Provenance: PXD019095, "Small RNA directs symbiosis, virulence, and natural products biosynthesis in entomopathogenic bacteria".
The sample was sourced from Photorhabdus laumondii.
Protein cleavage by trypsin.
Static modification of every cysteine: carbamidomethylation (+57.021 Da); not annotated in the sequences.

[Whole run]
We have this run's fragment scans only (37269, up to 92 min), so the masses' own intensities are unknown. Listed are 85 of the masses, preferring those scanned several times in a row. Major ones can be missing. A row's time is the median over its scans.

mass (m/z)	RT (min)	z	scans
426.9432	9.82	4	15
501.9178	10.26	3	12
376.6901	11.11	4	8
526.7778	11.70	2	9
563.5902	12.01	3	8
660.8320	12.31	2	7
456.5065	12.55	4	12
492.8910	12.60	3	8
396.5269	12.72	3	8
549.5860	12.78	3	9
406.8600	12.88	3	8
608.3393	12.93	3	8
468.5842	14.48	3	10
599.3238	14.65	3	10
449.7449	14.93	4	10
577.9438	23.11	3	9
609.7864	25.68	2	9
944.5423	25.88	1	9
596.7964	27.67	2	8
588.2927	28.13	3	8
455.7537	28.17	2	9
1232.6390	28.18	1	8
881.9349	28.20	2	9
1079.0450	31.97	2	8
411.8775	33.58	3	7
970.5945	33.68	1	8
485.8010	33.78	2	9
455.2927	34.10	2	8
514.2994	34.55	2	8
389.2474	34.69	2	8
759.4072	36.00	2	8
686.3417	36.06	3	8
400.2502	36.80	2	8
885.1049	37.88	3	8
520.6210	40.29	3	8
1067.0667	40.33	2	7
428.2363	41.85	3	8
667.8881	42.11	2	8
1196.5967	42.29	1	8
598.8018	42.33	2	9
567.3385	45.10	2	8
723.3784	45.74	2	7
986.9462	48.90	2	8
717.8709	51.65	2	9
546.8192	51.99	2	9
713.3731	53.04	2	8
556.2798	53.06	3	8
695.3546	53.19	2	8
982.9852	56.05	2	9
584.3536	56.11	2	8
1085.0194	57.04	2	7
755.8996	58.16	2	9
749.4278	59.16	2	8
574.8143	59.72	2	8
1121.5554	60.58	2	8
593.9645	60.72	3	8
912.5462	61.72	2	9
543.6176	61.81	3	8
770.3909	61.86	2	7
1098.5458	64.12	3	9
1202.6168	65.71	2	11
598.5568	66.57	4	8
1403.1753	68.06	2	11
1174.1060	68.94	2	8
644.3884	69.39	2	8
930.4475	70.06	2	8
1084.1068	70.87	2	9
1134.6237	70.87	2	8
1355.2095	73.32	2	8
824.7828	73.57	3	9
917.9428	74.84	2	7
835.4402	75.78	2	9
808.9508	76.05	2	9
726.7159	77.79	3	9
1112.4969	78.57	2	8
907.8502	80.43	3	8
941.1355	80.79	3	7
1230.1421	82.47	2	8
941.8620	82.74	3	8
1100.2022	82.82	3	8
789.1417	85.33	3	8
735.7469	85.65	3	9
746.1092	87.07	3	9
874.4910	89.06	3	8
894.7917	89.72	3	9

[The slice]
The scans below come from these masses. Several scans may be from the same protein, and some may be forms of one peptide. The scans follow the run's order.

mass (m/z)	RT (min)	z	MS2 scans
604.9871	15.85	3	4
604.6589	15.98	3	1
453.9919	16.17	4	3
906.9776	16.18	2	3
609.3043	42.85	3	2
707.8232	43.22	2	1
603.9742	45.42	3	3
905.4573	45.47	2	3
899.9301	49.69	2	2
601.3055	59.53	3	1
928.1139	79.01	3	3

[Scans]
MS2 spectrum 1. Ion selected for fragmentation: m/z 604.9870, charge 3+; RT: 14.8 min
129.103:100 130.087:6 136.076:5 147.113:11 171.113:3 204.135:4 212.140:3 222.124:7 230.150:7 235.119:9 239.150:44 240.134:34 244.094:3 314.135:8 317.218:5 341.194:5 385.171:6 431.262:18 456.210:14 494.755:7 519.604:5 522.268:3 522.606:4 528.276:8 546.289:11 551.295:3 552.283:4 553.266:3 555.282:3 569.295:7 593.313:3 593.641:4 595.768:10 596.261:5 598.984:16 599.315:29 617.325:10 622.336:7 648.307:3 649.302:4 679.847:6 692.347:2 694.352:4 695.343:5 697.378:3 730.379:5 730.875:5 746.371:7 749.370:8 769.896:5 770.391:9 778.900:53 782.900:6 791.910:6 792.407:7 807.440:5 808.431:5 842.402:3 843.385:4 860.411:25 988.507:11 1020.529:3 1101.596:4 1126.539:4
Peak annotations: 147.113 y1+ +K, 317.218 y3+ +GL, 431.262 y4+ +N, 546.289 y5+ +N(deam), 617.325 y6+ +A, 746.371 y7+ +E, 860.411 y8+ +N, 988.507 y9+ +K, 494.755 y9++, 1101.596 y10+ +I, 551.295 y10++, 622.336 y12++ +AA, 679.847 y13++ +D, 730.379 y14++ +T, 778.900 y15++ +P, 519.604 y15+++, 129.103 y1-H2O+, 130.087 y1-NH3+, 842.402 y8-H2O+, 843.385 y8-NH3+, 769.896 y15-H2O++, 770.391 y15-NH3++, 239.150 b2-H2O+, 240.134 b2-NH3+, 552.283 b5-H2O+, 553.266 b5-NH3+, 694.352 b7-H2O+, 695.343 b7-NH3+, 807.440 b8-H2O+, 598.984 precursor-H2O+++, 599.315 precursor-NH3+++, 171.113 internal GL, 244.094 internal NE, 314.135 internal PTD, 385.171 internal PTDA, 456.210 internal PTDAA, 569.295 internal PTDAAI, 730.875 y14++ isotope
Leading candidate: QKPTDAAIKNEAN(deam)NGLK (leaning); or QKPTDAAIKNEANN(deam)GLK (doubtful)
The doubt is over which residue is modified.
Source protein: Peptidyl-prolyl cis-trans isomerase (ppiB, A0A6L9JPU9)

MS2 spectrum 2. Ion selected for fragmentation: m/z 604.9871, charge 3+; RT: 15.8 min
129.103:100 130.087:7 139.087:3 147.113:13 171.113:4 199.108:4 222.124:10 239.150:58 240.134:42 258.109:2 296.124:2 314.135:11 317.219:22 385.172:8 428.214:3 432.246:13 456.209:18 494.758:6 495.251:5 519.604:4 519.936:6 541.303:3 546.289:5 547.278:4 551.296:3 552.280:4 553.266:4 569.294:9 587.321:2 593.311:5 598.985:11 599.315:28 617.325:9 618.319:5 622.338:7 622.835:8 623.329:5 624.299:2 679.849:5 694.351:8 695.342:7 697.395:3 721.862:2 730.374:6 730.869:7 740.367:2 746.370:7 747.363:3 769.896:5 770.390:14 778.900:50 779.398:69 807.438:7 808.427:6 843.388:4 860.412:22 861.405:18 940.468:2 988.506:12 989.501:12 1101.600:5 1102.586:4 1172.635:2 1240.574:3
Peak annotations: 147.113 y1+ +K, 317.219 y3+ +GL, 432.246 y4+ +N(deam), 546.289 y5+ +N, 617.325 y6+ +A, 746.370 y7+ +E, 860.412 y8+ +N, 988.506 y9+ +K, 494.758 y9++, 1101.600 y10+ +I, 551.296 y10++, 1172.635 y11+ +A, 622.338 y12++ +A, 679.849 y13++ +D, 730.374 y14++ +T, 778.900 y15++ +P, 519.604 y15+++, 129.103 y1-H2O+, 130.087 y1-NH3+, 843.388 y8-NH3+, 721.862 y14-NH3++, 769.896 y15-H2O++, 770.390 y15-NH3++, 239.150 b2-H2O+, 240.134 b2-NH3+, 552.280 b5-H2O+, 553.266 b5-NH3+, 624.299 b6-NH3+, 694.351 b7-H2O+, 695.342 b7-NH3+, 807.438 b8-H2O+, 808.427 b8-NH3+, 598.985 precursor-H2O+++, 599.315 precursor-NH3+++, 171.113 internal GL, 199.108 internal PT, 258.109 internal DAA, 296.124 internal PTD-H2O, 314.135 internal PTD, 385.172 internal PTDA, 456.209 internal PTDAA, 569.294 internal PTDAAI, 495.251 y9++ isotope, 519.936 y15+++ isotope, 618.319 y6+ isotope, 622.835 y12++ isotope, 623.329 y12++ 2nd isotope, 730.869 y14++ isotope, 747.363 y7+ isotope, 779.398 y15++ isotope, 861.405 y8+ isotope, 989.501 y9+ isotope, 1102.586 y10+ isotope
Leading candidate: QKPTDAAIKNEANN(deam)GLK (confident)
Source protein: Peptidyl-prolyl cis-trans isomerase (ppiB, A0A6L9JPU9)

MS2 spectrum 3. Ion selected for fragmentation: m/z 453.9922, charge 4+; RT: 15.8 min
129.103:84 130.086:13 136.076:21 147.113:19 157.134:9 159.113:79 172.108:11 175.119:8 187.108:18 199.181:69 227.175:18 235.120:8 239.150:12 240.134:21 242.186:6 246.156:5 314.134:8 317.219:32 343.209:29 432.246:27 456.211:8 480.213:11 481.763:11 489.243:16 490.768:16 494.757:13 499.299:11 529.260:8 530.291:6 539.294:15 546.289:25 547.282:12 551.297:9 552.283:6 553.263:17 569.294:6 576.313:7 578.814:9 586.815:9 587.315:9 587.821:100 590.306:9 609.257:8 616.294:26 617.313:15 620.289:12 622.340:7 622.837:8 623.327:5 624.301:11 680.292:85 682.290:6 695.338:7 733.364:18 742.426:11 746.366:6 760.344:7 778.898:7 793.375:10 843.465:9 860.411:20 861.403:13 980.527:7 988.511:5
Same neutral mass as scan 2, in a different charge state and at about the same time. The peaks in common include scan 2's y5+, y7+, y8+, y9+, y9++, y10++, y12++ and y15++.
Peak annotations: 147.113 y1+ +K, 317.219 y3+ +GL, 159.113 y3++, 432.246 y4+ +N(deam), 546.289 y5+ +N, 746.366 y7+ +EA, 860.411 y8+ +N, 988.511 y9+ +K, 494.757 y9++, 551.297 y10++ +I, 586.815 y11++ +A, 622.340 y12++ +A, 778.898 y15++ +PTD, 129.103 y1-H2O+, 130.086 y1-NH3+, 242.186 y2-H2O+, 529.260 y5-NH3+, 239.150 b2-H2O+, 240.134 b2-NH3+, 552.283 b5-H2O+, 553.263 b5-NH3+, 624.301 b6-NH3+, 695.338 b7-NH3+, 590.306 b11-NH3++, 314.134 internal PTD, 456.211 internal PTDAA, 569.294 internal PTDAAI, 587.315 y11++ isotope, 622.837 y12++ isotope, 861.403 y8+ isotope
Leading candidate: QKPTDAAIKNEANN(deam)GLK (confident)
Source protein: Peptidyl-prolyl cis-trans isomerase (ppiB, A0A6L9JPU9)

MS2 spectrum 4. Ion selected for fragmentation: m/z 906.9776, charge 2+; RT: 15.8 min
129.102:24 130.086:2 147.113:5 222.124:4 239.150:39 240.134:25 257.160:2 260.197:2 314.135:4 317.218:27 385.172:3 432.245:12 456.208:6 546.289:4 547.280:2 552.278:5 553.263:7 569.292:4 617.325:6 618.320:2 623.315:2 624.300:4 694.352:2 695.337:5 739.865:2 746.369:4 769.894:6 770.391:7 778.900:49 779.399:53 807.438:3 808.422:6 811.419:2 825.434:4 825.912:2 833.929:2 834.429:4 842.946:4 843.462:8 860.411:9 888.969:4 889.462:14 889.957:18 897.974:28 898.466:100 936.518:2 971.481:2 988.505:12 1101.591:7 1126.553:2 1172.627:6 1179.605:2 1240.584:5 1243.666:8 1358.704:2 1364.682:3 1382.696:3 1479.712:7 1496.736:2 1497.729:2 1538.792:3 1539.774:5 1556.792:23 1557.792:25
Same neutral mass as scan 3, at another charge and at about the same time. Recurring here: that scan's y1+, y3+, y4+, y5+, y7+, y8+, y9+ and y15++.
Peak annotations: 147.113 y1+ +K, 260.197 y2+ +L, 317.218 y3+ +G, 432.245 y4+ +N(deam), 546.289 y5+ +N, 617.325 y6+ +A, 746.369 y7+ +E, 860.411 y8+ +N, 988.505 y9+ +K, 1101.591 y10+ +I, 1172.627 y11+ +A, 1243.666 y12+ +A, 1556.792 y15+ +PTD, 778.900 y15++, 842.946 y16++ +K, 257.160 b2+ +QK, 1496.736 b14+, 833.929 b16++ +GL, 129.102 y1-H2O+, 130.086 y1-NH3+, 971.481 y9-NH3+, 1538.792 y15-H2O+, 1539.774 y15-NH3+, 769.894 y15-H2O++, 770.391 y15-NH3++, 834.429 y16-NH3++, 239.150 b2-H2O+, 240.134 b2-NH3+, 552.278 b5-H2O+, 553.263 b5-NH3+, 623.315 b6-H2O+, 624.300 b6-NH3+, 694.352 b7-H2O+, 695.337 b7-NH3+, 807.438 b8-H2O+, 808.422 b8-NH3+, 936.518 b9-NH3+, 1179.605 b11-NH3+, 1364.682 b13-NH3+, 1479.712 b14-NH3+, 739.865 b14-H2O++, 897.974 precursor-H2O++, 898.466 precursor-NH3++, 314.135 internal PTD, 385.172 internal PTDA, 456.208 internal PTDAA, 569.292 internal PTDAAI, 618.320 y6+ isotope, 779.399 y15++ isotope, 1497.729 b14+ isotope, 1557.792 y15+ isotope
Leading candidate: QKPTDAAIKNEANN(deam)GLK (confident)
Source protein: Peptidyl-prolyl cis-trans isomerase (ppiB, A0A6L9JPU9)

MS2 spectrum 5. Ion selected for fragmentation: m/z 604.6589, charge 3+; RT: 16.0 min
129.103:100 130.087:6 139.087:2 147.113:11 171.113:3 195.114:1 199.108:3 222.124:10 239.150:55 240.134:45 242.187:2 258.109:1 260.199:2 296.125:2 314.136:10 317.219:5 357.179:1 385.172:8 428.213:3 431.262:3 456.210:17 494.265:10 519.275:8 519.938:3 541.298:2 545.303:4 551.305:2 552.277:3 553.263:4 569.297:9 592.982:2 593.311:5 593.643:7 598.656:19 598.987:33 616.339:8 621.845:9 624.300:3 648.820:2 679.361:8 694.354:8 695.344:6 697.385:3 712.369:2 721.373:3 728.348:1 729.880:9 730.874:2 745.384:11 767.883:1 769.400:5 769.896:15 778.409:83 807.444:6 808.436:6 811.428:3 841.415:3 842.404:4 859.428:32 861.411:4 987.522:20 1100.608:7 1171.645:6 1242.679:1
Relative to scan 2, this peptide measures about 0.98 Da lighter. Recurring here: scan 2's y1+ and y3+. Shifted by that mass: that scan's y4+ to 431.262, y5+ to 545.303, y6+ to 616.339, y7+ to 745.384, y8+ to 859.428.
Peak annotations: 147.113 y1+ +K, 260.199 y2+ +L, 317.219 y3+ +G, 431.262 y4+ +N, 545.303 y5+ +N, 616.339 y6+ +A, 745.384 y7+ +E, 859.428 y8+ +N, 987.522 y9+ +K, 494.265 y9++, 1100.608 y10+ +I, 1171.645 y11+ +A, 1242.679 y12+ +A, 621.845 y12++, 679.361 y13++ +D, 729.880 y14++ +T, 778.409 y15++ +P, 519.275 y15+++, 712.369 b7+, 129.103 y1-H2O+, 130.087 y1-NH3+, 242.187 y2-H2O+, 841.415 y8-H2O+, 842.404 y8-NH3+, 721.373 y14-NH3++, 769.400 y15-H2O++, 769.896 y15-NH3++, 239.150 b2-H2O+, 240.134 b2-NH3+, 552.277 b5-H2O+, 553.263 b5-NH3+, 624.300 b6-NH3+, 694.354 b7-H2O+, 695.344 b7-NH3+, 807.444 b8-H2O+, 767.883 b15-H2O++, 598.656 precursor-H2O+++, 598.987 precursor-NH3+++, 171.113 internal GL, 199.108 internal PT, 258.109 internal DAA, 296.125 internal PTD-H2O, 314.136 internal PTD, 385.172 internal PTDA, 456.210 internal PTDAA, 569.297 internal PTDAAI, 808.436 b8-H2O+ isotope
Leading candidate: QKPTDAAIKNEANNGLK (confident)
Source protein: Peptidyl-prolyl cis-trans isomerase (ppiB, A0A6L9JPU9)

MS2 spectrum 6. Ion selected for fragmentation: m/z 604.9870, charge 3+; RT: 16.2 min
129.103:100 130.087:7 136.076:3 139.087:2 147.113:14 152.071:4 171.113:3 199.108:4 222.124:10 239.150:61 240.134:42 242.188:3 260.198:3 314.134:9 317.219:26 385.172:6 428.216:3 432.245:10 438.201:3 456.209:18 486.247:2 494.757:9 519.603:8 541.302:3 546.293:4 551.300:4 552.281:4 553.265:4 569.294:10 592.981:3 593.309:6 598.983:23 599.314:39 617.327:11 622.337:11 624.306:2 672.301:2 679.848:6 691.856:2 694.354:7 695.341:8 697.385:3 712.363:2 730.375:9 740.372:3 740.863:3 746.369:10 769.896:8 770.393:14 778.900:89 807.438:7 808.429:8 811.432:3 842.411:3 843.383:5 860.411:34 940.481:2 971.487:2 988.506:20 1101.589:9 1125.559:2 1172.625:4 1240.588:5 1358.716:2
Same precursor as scan 2 and at about the same time. The peaks in common include that scan's y10+, y10++, y11+, y12++, y13++, y14++, y15++ and y15+++.
Peak annotations: 147.113 y1+ +K, 260.198 y2+ +L, 317.219 y3+ +G, 432.245 y4+ +N(deam), 546.293 y5+ +N, 617.327 y6+ +A, 746.369 y7+ +E, 860.411 y8+ +N, 988.506 y9+ +K, 494.757 y9++, 1101.589 y10+ +I, 551.300 y10++, 1172.625 y11+ +A, 622.337 y12++ +A, 679.848 y13++ +D, 730.375 y14++ +T, 778.900 y15++ +P, 519.603 y15+++, 712.363 b7+, 129.103 y1-H2O+, 130.087 y1-NH3+, 242.188 y2-H2O+, 843.383 y8-NH3+, 971.487 y9-NH3+, 486.247 y9-NH3++, 769.896 y15-H2O++, 770.393 y15-NH3++, 239.150 b2-H2O+, 240.134 b2-NH3+, 552.281 b5-H2O+, 553.265 b5-NH3+, 694.354 b7-H2O+, 695.341 b7-NH3+, 807.438 b8-H2O+, 598.983 precursor-H2O+++, 599.314 precursor-NH3+++, 171.113 internal GL, 199.108 internal PT, 314.134 internal PTD, 385.172 internal PTDA, 456.209 internal PTDAA, 569.294 internal PTDAAI
Leading candidate: QKPTDAAIKNEANN(deam)GLK (confident)
Source protein: Peptidyl-prolyl cis-trans isomerase (ppiB, A0A6L9JPU9)

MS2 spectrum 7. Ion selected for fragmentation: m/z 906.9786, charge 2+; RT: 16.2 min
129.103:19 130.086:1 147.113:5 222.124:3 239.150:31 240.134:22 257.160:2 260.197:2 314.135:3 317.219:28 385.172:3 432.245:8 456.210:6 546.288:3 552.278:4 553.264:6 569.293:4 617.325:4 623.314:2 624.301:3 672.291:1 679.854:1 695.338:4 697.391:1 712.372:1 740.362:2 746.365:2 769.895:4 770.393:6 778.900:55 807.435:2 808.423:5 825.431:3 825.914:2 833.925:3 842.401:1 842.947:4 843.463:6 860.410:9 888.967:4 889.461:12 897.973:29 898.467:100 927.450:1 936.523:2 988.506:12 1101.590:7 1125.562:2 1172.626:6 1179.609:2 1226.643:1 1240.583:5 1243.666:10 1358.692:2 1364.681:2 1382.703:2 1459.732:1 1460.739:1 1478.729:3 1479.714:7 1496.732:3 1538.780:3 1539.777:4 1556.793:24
Same precursor as scan 4 and at about the same time. Shared peaks include scan 4's y8+, y9+, y10+, y11+, y12+, y15+, y15++ and y16++.
Peak annotations: 147.113 y1+ +K, 260.197 y2+ +L, 317.219 y3+ +G, 432.245 y4+ +N(deam), 546.288 y5+ +N, 617.325 y6+ +A, 746.365 y7+ +E, 860.410 y8+ +N, 988.506 y9+ +K, 1101.590 y10+ +I, 1172.626 y11+ +A, 1243.666 y12+ +A, 1358.692 y13+ +D, 679.854 y13++, 1459.732 y14+ +T, 1556.793 y15+ +P, 778.900 y15++, 842.947 y16++ +K, 257.160 b2+ +QK, 1496.732 b14+, 833.925 b16++ +GL, 129.103 y1-H2O+, 130.086 y1-NH3+, 842.401 y8-H2O+, 1226.643 y12-NH3+, 1538.780 y15-H2O+, 1539.777 y15-NH3+, 769.895 y15-H2O++, 770.393 y15-NH3++, 239.150 b2-H2O+, 240.134 b2-NH3+, 552.278 b5-H2O+, 553.264 b5-NH3+, 623.314 b6-H2O+, 624.301 b6-NH3+, 695.338 b7-NH3+, 807.435 b8-H2O+, 808.423 b8-NH3+, 936.523 b9-NH3+, 1179.609 b11-NH3+, 1364.681 b13-NH3+, 1478.729 b14-H2O+, 1479.714 b14-NH3+, 740.362 b14-NH3++, 897.973 precursor-H2O++, 898.467 precursor-NH3++, 314.135 internal PTD, 385.172 internal PTDA, 456.210 internal PTDAA, 569.293 internal PTDAAI, 843.463 y16++ isotope, 1460.739 y14+ isotope
Leading candidate: QKPTDAAIKNEANN(deam)GLK (confident)
Source protein: Peptidyl-prolyl cis-trans isomerase (ppiB, A0A6L9JPU9)

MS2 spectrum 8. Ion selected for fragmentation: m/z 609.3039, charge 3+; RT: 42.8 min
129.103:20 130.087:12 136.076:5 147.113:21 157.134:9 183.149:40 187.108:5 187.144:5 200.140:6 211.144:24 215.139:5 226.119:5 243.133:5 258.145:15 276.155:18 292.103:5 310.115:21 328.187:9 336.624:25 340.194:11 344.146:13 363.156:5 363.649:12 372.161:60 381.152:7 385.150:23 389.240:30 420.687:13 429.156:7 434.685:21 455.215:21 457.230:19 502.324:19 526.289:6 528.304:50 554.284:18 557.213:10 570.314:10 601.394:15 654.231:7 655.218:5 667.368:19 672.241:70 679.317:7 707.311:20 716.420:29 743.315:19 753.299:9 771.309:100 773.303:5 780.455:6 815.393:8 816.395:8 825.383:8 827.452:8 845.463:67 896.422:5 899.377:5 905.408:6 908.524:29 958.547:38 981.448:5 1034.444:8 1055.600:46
Peak annotations: 147.113 y1+ +K, 276.155 y2+ +E, 389.240 y3+ +I, 502.324 y4+ +I, 601.394 y5+ +V, 716.420 y6+ +D, 845.463 y7+ +E, 958.547 y8+ +L, 1055.600 y9+ +P, 528.304 y9++, 429.156 b4+, 557.213 b5+ +Q, 672.241 b6+ +D, 336.624 b6++, 771.309 b7+ +V, 434.685 b8++ +P, 981.448 b9+ +L, 129.103 y1-H2O+, 130.087 y1-NH3+, 258.145 y2-H2O+, 827.452 y7-H2O+, 654.231 b6-H2O+, 655.218 b6-NH3+, 707.311 b7-CH4SO+, 753.299 b7-H2O+, 743.315 a7+, 183.149 internal PL-CO, 211.144 internal PL, 215.139 internal LE-CO, 243.133 internal LE, 328.187 internal DVI, 344.146 internal EDV, 381.152 internal HQD, 455.215 internal PLED, 457.230 internal LEDV, 554.284 internal PLEDV, 667.368 internal PLEDVI
Leading candidate: SGM(ox)HQDVPLEDVIIEK (confident)
Source protein: Peptidyl-prolyl cis-trans isomerase (ppiB, A0A6L9JPU9)

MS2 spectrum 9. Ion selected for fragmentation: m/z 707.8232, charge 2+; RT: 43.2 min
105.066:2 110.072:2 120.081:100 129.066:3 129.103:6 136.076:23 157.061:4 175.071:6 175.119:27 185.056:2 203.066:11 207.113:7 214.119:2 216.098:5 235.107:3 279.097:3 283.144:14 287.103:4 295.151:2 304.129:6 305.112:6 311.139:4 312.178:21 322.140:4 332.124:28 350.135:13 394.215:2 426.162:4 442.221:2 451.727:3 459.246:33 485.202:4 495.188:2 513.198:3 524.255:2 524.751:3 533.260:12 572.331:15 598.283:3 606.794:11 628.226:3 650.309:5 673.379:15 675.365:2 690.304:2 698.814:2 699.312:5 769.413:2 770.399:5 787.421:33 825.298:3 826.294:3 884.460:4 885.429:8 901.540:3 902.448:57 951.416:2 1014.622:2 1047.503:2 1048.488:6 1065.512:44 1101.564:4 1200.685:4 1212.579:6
Peak annotations: 175.119 y1+ +R, 312.178 y2+ +H, 459.246 y3+ +F, 572.331 y4+ +I, 673.379 y5+ +T, 787.421 y6+ +N, 394.215 y6++, 902.448 y7+ +D, 451.727 y7++, 1065.512 y8+ +Y, 533.260 y8++, 1212.579 y9+ +F, 606.794 y9++, 650.309 y10++ +S, 203.066 b2+ +N(deam)S, 350.135 b3+ +F, 513.198 b4+ +Y, 628.226 b5+ +D, 295.151 y2-NH3+, 442.221 y3-NH3+, 769.413 y6-H2O+, 770.399 y6-NH3+, 885.429 y7-NH3+, 1047.503 y8-H2O+, 1048.488 y8-NH3+, 524.255 y8-H2O++, 524.751 y8-NH3++, 598.283 y9-NH3++, 185.056 b2-H2O+, 332.124 b3-H2O+, 495.188 b4-H2O+, 825.298 b7-H2O+, 826.294 b7-NH3+, 175.071 a2+, 322.140 a3+, 485.202 a4+, 698.814 precursor-H2O++, 699.312 precursor-NH3++, 207.113 internal SF-CO, 216.098 internal NT, 235.107 internal SF, 279.097 internal YD, 283.144 internal FY-CO, 311.139 internal FY, 426.162 internal FYD, 110.072 Imm-H, 120.081 Imm-F, 136.076 Imm-Y
Leading candidate: N(deam)SFYDNTIFHR (confident)
Source protein: Peptidyl-prolyl cis-trans isomerase (ppiB, A0A6L9JPU9)

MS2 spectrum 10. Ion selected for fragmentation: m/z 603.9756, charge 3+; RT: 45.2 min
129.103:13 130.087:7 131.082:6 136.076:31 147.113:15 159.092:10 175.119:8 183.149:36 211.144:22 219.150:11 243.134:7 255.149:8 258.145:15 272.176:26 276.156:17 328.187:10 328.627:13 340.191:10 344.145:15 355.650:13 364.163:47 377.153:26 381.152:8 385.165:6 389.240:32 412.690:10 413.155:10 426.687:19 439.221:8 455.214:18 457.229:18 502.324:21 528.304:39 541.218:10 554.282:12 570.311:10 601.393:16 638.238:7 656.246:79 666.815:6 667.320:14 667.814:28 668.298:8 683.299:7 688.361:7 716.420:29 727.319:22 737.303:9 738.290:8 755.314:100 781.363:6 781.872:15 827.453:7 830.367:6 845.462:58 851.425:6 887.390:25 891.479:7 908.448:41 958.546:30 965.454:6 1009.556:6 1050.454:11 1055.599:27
Compared with scan 8, this peptide measures about 15.98 Da lighter. The peaks in common include scan 8's y3+, y4+, y5+, y6+, y7+, y8+, y9+ and y9++. Moved by the same mass, divided by the ion's charge: scan 8's b5+ to 541.218, b6+ to 656.246, b6++ to 328.627, b7+ to 755.314, b8++ to 426.687.
Peak annotations: 147.113 y1+ +K, 276.156 y2+ +E, 389.240 y3+ +I, 502.324 y4+ +I, 601.393 y5+ +V, 716.420 y6+ +D, 845.462 y7+ +E, 958.546 y8+ +L, 1055.599 y9+ +P, 528.304 y9++, 541.218 b5+, 656.246 b6+ +D, 328.627 b6++, 755.314 b7+ +V, 426.687 b8++ +P, 965.454 b9+ +L, 129.103 y1-H2O+, 130.087 y1-NH3+, 258.145 y2-H2O+, 827.453 y7-H2O+, 638.238 b6-H2O+, 737.303 b7-H2O+, 738.290 b7-NH3+, 727.319 a7+, 183.149 internal PL-CO, 211.144 internal PL, 243.134 internal LE, 328.187 internal DVI, 340.191 internal PLE, 344.145 internal EDV, 381.152 internal HQD, 455.214 internal PLED, 457.229 internal LEDV, 554.282 internal PLEDV
Leading candidate: SGMHQDVPLEDVIIEK (confident)
Source protein: Peptidyl-prolyl cis-trans isomerase (ppiB, A0A6L9JPU9)

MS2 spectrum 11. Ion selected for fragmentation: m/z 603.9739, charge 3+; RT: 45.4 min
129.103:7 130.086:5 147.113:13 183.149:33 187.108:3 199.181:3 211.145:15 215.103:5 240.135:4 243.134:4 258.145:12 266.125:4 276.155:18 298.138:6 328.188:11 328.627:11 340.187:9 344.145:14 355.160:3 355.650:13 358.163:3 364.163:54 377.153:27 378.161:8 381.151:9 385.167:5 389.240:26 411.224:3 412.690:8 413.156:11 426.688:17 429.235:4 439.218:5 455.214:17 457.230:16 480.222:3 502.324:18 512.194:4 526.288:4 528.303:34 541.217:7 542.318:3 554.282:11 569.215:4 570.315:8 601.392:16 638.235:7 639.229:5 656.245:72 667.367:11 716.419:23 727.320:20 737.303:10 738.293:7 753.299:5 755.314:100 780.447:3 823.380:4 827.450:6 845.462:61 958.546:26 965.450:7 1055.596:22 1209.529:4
Same precursor as scan 10 and at about the same time. Shared peaks include that scan's y3+, y4+, y5+, y6+, y7+, y8+, y9+ and y9++.
Peak annotations: 147.113 y1+ +K, 276.155 y2+ +E, 389.240 y3+ +I, 502.324 y4+ +I, 601.392 y5+ +V, 716.419 y6+ +D, 845.462 y7+ +E, 958.546 y8+ +L, 1055.596 y9+ +P, 528.303 y9++, 413.156 b4+, 541.217 b5+ +Q, 656.245 b6+ +D, 328.627 b6++, 755.314 b7+ +V, 378.161 b7++, 426.688 b8++ +P, 965.450 b9+ +L, 1209.529 b11+ +ED, 129.103 y1-H2O+, 130.086 y1-NH3+, 258.145 y2-H2O+, 827.450 y7-H2O+, 638.235 b6-H2O+, 737.303 b7-H2O+, 738.293 b7-NH3+, 385.167 a4+, 727.320 a7+, 183.149 internal PL-CO, 187.108 internal DV-CO, 211.145 internal PL, 215.103 internal DV, 243.134 internal LE, 266.125 internal HQ, 328.188 internal DVI, 340.187 internal PLE, 344.145 internal EDV, 358.163 internal LED, 381.151 internal HQD, 455.214 internal PLED, 457.230 internal LEDV, 480.222 internal HQDV, 512.194 internal MHQD, 554.282 internal PLEDV, 667.367 internal PLEDVI, 639.229 b6-H2O+ isotope
Leading candidate: SGMHQDVPLEDVIIEK (confident)
Source protein: Peptidyl-prolyl cis-trans isomerase (ppiB, A0A6L9JPU9)

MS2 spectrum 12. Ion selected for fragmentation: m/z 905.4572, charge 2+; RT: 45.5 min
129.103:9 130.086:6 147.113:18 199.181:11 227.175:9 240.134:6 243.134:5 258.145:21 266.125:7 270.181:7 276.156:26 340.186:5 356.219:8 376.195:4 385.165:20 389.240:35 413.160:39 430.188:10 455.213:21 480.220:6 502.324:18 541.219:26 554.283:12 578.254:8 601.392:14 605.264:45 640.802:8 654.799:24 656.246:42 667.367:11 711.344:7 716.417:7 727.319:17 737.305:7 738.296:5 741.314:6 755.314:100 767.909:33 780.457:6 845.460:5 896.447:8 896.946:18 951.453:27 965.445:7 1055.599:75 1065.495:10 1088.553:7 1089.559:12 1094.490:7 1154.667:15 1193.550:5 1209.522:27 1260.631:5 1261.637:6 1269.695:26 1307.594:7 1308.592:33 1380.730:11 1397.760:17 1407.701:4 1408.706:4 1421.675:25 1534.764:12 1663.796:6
Same neutral mass as scan 11, in a different charge state and at about the same time. Recurring here: that scan's y1+, y2+, y3+, y4+, y5+, y6+, y7+ and y9+.
Peak annotations: 147.113 y1+ +K, 276.156 y2+ +E, 389.240 y3+ +I, 502.324 y4+ +I, 601.392 y5+ +V, 716.417 y6+ +D, 845.460 y7+ +E, 1055.599 y9+ +PL, 1154.667 y10+ +V, 1269.695 y11+ +D, 1397.760 y12+ +Q, 413.160 b4+, 541.219 b5+ +Q, 656.246 b6+ +D, 755.314 b7+ +V, 965.445 b9+ +PL, 1094.490 b10+ +E, 1209.522 b11+ +D, 605.264 b11++, 1308.592 b12+ +V, 654.799 b12++, 1421.675 b13+ +I, 711.344 b13++, 1534.764 b14+ +I, 1663.796 b15+ +E, 129.103 y1-H2O+, 130.086 y1-NH3+, 258.145 y2-H2O+, 1380.730 y12-NH3+, 737.305 b7-H2O+, 385.165 a4+, 727.319 a7+, 896.447 precursor-H2O++, 896.946 precursor-NH3++, 199.181 internal II-CO, 227.175 internal II, 243.134 internal LE, 266.125 internal HQ, 340.186 internal PLE, 356.219 internal IIE, 455.213 internal PLED, 480.220 internal HQDV, 554.283 internal PLEDV, 667.367 internal PLEDVI, 738.296 b7-H2O+ isotope
Leading candidate: SGMHQDVPLEDVIIEK (confident)
Source protein: Peptidyl-prolyl cis-trans isomerase (ppiB, A0A6L9JPU9)

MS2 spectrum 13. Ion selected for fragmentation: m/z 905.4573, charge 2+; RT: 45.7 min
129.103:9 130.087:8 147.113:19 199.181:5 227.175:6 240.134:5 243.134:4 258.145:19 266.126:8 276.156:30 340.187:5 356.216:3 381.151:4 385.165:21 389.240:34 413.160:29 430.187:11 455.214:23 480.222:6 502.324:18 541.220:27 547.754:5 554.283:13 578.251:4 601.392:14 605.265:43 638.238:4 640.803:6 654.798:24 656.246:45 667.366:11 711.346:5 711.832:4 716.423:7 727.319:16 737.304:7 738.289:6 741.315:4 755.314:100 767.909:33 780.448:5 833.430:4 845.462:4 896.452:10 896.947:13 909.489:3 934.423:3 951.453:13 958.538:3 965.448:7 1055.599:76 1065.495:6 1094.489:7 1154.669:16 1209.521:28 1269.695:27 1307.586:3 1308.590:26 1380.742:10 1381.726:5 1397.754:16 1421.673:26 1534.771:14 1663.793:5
The same neutral mass as scan 11, in a different charge state and at about the same time. The peaks in common include that scan's y2+, y3+, y4+, y5+, y6+, y7+, y8+ and y9+.
Peak annotations: 147.113 y1+ +K, 276.156 y2+ +E, 389.240 y3+ +I, 502.324 y4+ +I, 601.392 y5+ +V, 716.423 y6+ +D, 845.462 y7+ +E, 958.538 y8+ +L, 1055.599 y9+ +P, 1154.669 y10+ +V, 1269.695 y11+ +D, 1397.754 y12+ +Q, 833.430 y14++ +MH, 413.160 b4+, 541.220 b5+ +Q, 656.246 b6+ +D, 755.314 b7+ +V, 965.448 b9+ +PL, 1094.489 b10+ +E, 547.754 b10++, 1209.521 b11+ +D, 605.265 b11++, 1308.590 b12+ +V, 654.798 b12++, 1421.673 b13+ +I, 711.346 b13++, 1534.771 b14+ +I, 1663.793 b15+ +E, 129.103 y1-H2O+, 130.087 y1-NH3+, 258.145 y2-H2O+, 638.238 b6-H2O+, 737.304 b7-H2O+, 738.289 b7-NH3+, 385.165 a4+, 727.319 a7+, 896.452 precursor-H2O++, 896.947 precursor-NH3++, 199.181 internal II-CO, 227.175 internal II, 243.134 internal LE, 266.126 internal HQ, 340.187 internal PLE, 356.216 internal IIE, 381.151 internal HQD, 455.214 internal PLED, 480.222 internal HQDV, 554.283 internal PLEDV, 667.366 internal PLEDVI
Leading candidate: SGMHQDVPLEDVIIEK (confident)
Source protein: Peptidyl-prolyl cis-trans isomerase (ppiB, A0A6L9JPU9)

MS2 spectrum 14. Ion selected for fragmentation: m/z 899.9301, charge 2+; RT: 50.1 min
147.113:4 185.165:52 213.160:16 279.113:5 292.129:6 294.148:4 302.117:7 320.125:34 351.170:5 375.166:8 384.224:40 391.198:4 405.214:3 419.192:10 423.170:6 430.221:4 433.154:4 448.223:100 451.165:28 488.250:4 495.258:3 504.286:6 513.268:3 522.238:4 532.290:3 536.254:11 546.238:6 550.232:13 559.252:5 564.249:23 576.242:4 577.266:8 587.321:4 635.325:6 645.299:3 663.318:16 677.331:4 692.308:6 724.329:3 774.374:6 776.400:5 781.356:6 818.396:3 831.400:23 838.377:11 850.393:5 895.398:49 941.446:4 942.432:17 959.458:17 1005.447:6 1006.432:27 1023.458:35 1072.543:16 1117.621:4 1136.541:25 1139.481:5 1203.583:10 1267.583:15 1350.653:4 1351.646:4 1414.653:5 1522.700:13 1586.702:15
Peak annotations: 147.113 y1+ +K, 294.148 y2+ +M(ox), 351.170 y3+ +G, 448.223 y4+ +P, 577.266 y5+ +E, 724.329 y6+ +F, 781.356 y7+ +G, 838.377 y8+ +G, 895.398 y9+ +G, 1023.458 y10+ +Q, 1136.541 y11+ +I, 1267.583 y12+ +M, 1414.653 y13+ +F, 1586.702 y15+ +N(deam)G, 850.393 y16++ +I, 213.160 b2+ +VI, 663.318 b6+, 776.400 b7+ +I, 1351.646 b13+, 384.224 y4-CH4SO+, 513.268 y5-CH4SO+, 559.252 y5-H2O+, 774.374 y8-CH4SO+, 831.400 y9-CH4SO+, 959.458 y10-CH4SO+, 1005.447 y10-H2O+, 1006.432 y10-NH3+, 1072.543 y11-CH4SO+, 1203.583 y12-CH4SO+, 1350.653 y13-CH4SO+, 1522.700 y15-CH4SO+, 818.396 y16-CH4SO++, 185.165 a2+, 635.325 a6+, 279.113 internal FM, 302.117 internal PGM(ox), 320.125 internal N(deam)GF, 451.165 internal N(deam)GFM
Leading candidate: VIN(deam)GFMIQGGGFEPGM(ox)K (fairly confident)
Source protein: Peptidyl-prolyl cis-trans isomerase (ppiB, A0A6L9JPU9)

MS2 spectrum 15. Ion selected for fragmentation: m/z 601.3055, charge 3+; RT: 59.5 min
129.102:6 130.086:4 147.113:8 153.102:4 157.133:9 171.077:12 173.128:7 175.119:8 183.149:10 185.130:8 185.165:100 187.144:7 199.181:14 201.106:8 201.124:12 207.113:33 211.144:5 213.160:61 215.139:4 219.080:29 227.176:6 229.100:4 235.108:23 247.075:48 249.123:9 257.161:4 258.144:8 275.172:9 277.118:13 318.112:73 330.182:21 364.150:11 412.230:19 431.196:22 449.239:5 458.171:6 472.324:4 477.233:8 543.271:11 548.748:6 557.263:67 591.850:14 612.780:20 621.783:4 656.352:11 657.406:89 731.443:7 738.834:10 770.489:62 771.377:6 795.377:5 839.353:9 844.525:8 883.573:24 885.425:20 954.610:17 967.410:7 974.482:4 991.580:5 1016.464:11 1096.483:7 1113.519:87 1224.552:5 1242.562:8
Peak annotations: 147.113 y1+ +K, 275.172 y2+ +Q, 412.230 y3+ +H, 543.271 y4+ +M, 656.352 y5+ +L, 771.377 y6+ +D, 885.425 y7+ +N, 1016.464 y8+ +M, 1113.519 y9+ +P, 557.263 y9++, 1242.562 y10+ +E, 621.783 y10++, 738.834 y12++ +SF, 795.377 y13++ +L, 213.160 b2+ +VL, 129.102 y1-H2O+, 130.086 y1-NH3+, 257.161 y2-H2O+, 258.144 y2-NH3+, 1096.483 y9-NH3+, 548.748 y9-NH3++, 1224.552 y10-H2O+, 612.780 y10-H2O++, 185.165 a2+, 173.128 internal LS-CO, 199.181 internal LL-CO, 201.106 internal PM-CO, 201.124 internal LS, 207.113 internal SF-CO, 227.176 internal LL, 229.100 internal PM, 235.108 internal SF, 249.123 internal FE-CO, 277.118 internal FE, 364.150 internal SFE, 458.171 internal PMND, 477.233 internal LSFE
Leading candidate: VLLSFEPMNDLMHQK (confident)
Source protein: Alkanal monooxygenase beta chain (luxB, Q7N574)

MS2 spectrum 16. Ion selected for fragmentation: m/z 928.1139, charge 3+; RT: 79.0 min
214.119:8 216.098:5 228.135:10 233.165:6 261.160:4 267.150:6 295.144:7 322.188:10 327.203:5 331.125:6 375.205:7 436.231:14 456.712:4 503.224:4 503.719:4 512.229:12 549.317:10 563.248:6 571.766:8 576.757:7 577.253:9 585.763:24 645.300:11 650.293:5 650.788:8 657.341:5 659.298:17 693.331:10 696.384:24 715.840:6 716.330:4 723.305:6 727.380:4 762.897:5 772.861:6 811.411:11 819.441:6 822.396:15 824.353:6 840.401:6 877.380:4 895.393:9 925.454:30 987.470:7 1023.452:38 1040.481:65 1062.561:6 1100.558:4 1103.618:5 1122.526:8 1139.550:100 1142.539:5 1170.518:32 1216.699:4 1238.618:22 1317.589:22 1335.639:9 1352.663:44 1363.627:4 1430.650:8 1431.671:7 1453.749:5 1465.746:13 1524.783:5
Peak annotations: 322.188 y2+ +FR, 436.231 y3+ +N, 549.317 y4+ +L, 696.384 y5+ +F, 811.411 y6+ +D, 925.454 y7+ +N, 1040.481 y8+ +D, 1139.550 y9+ +V, 1238.618 y10+ +V, 1352.663 y11+ +N, 1465.746 y12+ +I, 216.098 b2+ +TN, 331.125 b3+ +D, 723.305 b7+, 824.353 b8+ +T, 895.393 b9+ +A, 1023.452 b10+ +Q, 512.229 b10++, 1170.518 b11+ +F, 585.763 b11++, 1317.589 b12+ +F, 659.298 b12++, 715.840 b13++ +I, 772.861 b14++ +N, 822.396 b15++ +V, 1122.526 y9-NH3+, 1335.639 y11-NH3+, 877.380 b9-H2O+, 503.224 b10-H2O++, 503.719 b10-NH3++, 576.757 b11-H2O++, 577.253 b11-NH3++, 650.293 b12-H2O++, 650.788 b12-NH3++, 1142.539 a11+, 214.119 internal NV, 228.135 internal IN, 233.165 internal FI-CO, 261.160 internal FI, 267.150 internal FF-CO, 295.144 internal FF, 327.203 internal INV, 375.205 internal FIN
Leading candidate: TNDPHSATAQFFINVVDNDFLNFR (confident)
Source protein: Peptidyl-prolyl cis-trans isomerase (ppiB, A0A6L9JPU9)

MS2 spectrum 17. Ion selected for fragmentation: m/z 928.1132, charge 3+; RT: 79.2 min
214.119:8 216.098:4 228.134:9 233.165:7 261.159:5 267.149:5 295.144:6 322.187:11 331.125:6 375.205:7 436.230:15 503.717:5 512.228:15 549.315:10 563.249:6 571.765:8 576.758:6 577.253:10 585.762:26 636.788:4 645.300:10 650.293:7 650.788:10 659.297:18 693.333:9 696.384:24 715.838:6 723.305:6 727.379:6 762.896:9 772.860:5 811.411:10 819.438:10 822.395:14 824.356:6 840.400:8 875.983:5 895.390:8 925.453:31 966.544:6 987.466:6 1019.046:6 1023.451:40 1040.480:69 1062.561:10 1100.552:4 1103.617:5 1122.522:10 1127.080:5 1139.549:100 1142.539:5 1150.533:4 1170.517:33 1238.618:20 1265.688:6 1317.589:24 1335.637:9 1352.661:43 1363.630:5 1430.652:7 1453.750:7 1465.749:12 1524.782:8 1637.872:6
Same precursor as scan 16 and at about the same time. The peaks in common include that scan's y5+, y6+, y7+, y8+, y9+, y10+, y11+ and y12+.
Peak annotations: 322.187 y2+ +FR, 436.230 y3+ +N, 549.315 y4+ +L, 696.384 y5+ +F, 811.411 y6+ +D, 925.453 y7+ +N, 1040.480 y8+ +D, 1139.549 y9+ +V, 1238.618 y10+ +V, 1352.661 y11+ +N, 1465.749 y12+ +I, 216.098 b2+ +TN, 331.125 b3+ +D, 723.305 b7+, 824.356 b8+ +T, 895.390 b9+ +A, 1023.451 b10+ +Q, 512.228 b10++, 1170.517 b11+ +F, 585.762 b11++, 1317.589 b12+ +F, 659.297 b12++, 715.838 b13++ +I, 772.860 b14++ +N, 822.395 b15++ +V, 1122.522 y9-NH3+, 1335.637 y11-NH3+, 1100.552 y19-H2O++, 503.717 b10-NH3++, 576.758 b11-H2O++, 577.253 b11-NH3++, 650.293 b12-H2O++, 650.788 b12-NH3++, 214.119 internal NV, 228.134 internal IN, 233.165 internal FI-CO, 261.159 internal FI, 267.149 internal FF-CO, 295.144 internal FF, 375.205 internal FIN
Leading candidate: TNDPHSATAQFFINVVDNDFLNFR (confident)
Source protein: Peptidyl-prolyl cis-trans isomerase (ppiB, A0A6L9JPU9)
Another precursor seems to contribute: VSTDEESGQTIIAGMGELHLDVLVDR, charge 3, m/z 928.80; its peaks: 966.544 y8+, 1265.688 y11+, 1453.750 y13+, 1524.782 y14+, 1637.872 y15+

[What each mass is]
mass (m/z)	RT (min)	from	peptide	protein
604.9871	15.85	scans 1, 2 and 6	QKPTDAAIKNEANN(deam)GLK	ppiB
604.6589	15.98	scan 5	QKPTDAAIKNEANNGLK	ppiB
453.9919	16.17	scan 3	QKPTDAAIKNEANN(deam)GLK	ppiB
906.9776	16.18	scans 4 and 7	QKPTDAAIKNEANN(deam)GLK	ppiB
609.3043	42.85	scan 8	SGM(ox)HQDVPLEDVIIEK	ppiB
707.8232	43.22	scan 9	N(deam)SFYDNTIFHR	ppiB
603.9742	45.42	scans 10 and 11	SGMHQDVPLEDVIIEK	ppiB
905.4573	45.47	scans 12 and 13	SGMHQDVPLEDVIIEK	ppiB
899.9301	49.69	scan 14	VIN(deam)GFMIQGGGFEPGM(ox)K	ppiB
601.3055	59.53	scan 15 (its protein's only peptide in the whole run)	VLLSFEPMNDLMHQK	luxB (rests on one peptide)
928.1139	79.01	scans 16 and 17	TNDPHSATAQFFINVVDNDFLNFR	ppiB

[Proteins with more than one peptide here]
- Scans 1, 2, 3, 4, 5, 6, 7, 8, 9, 10, 11, 12, 13, 14, 16 and 17: 5 peptides of Peptidyl-prolyl cis-trans isomerase (ppiB, A0A6L9JPU9). These scans cover residues 33-77, 88-111 and 144-159 of its 164 residues.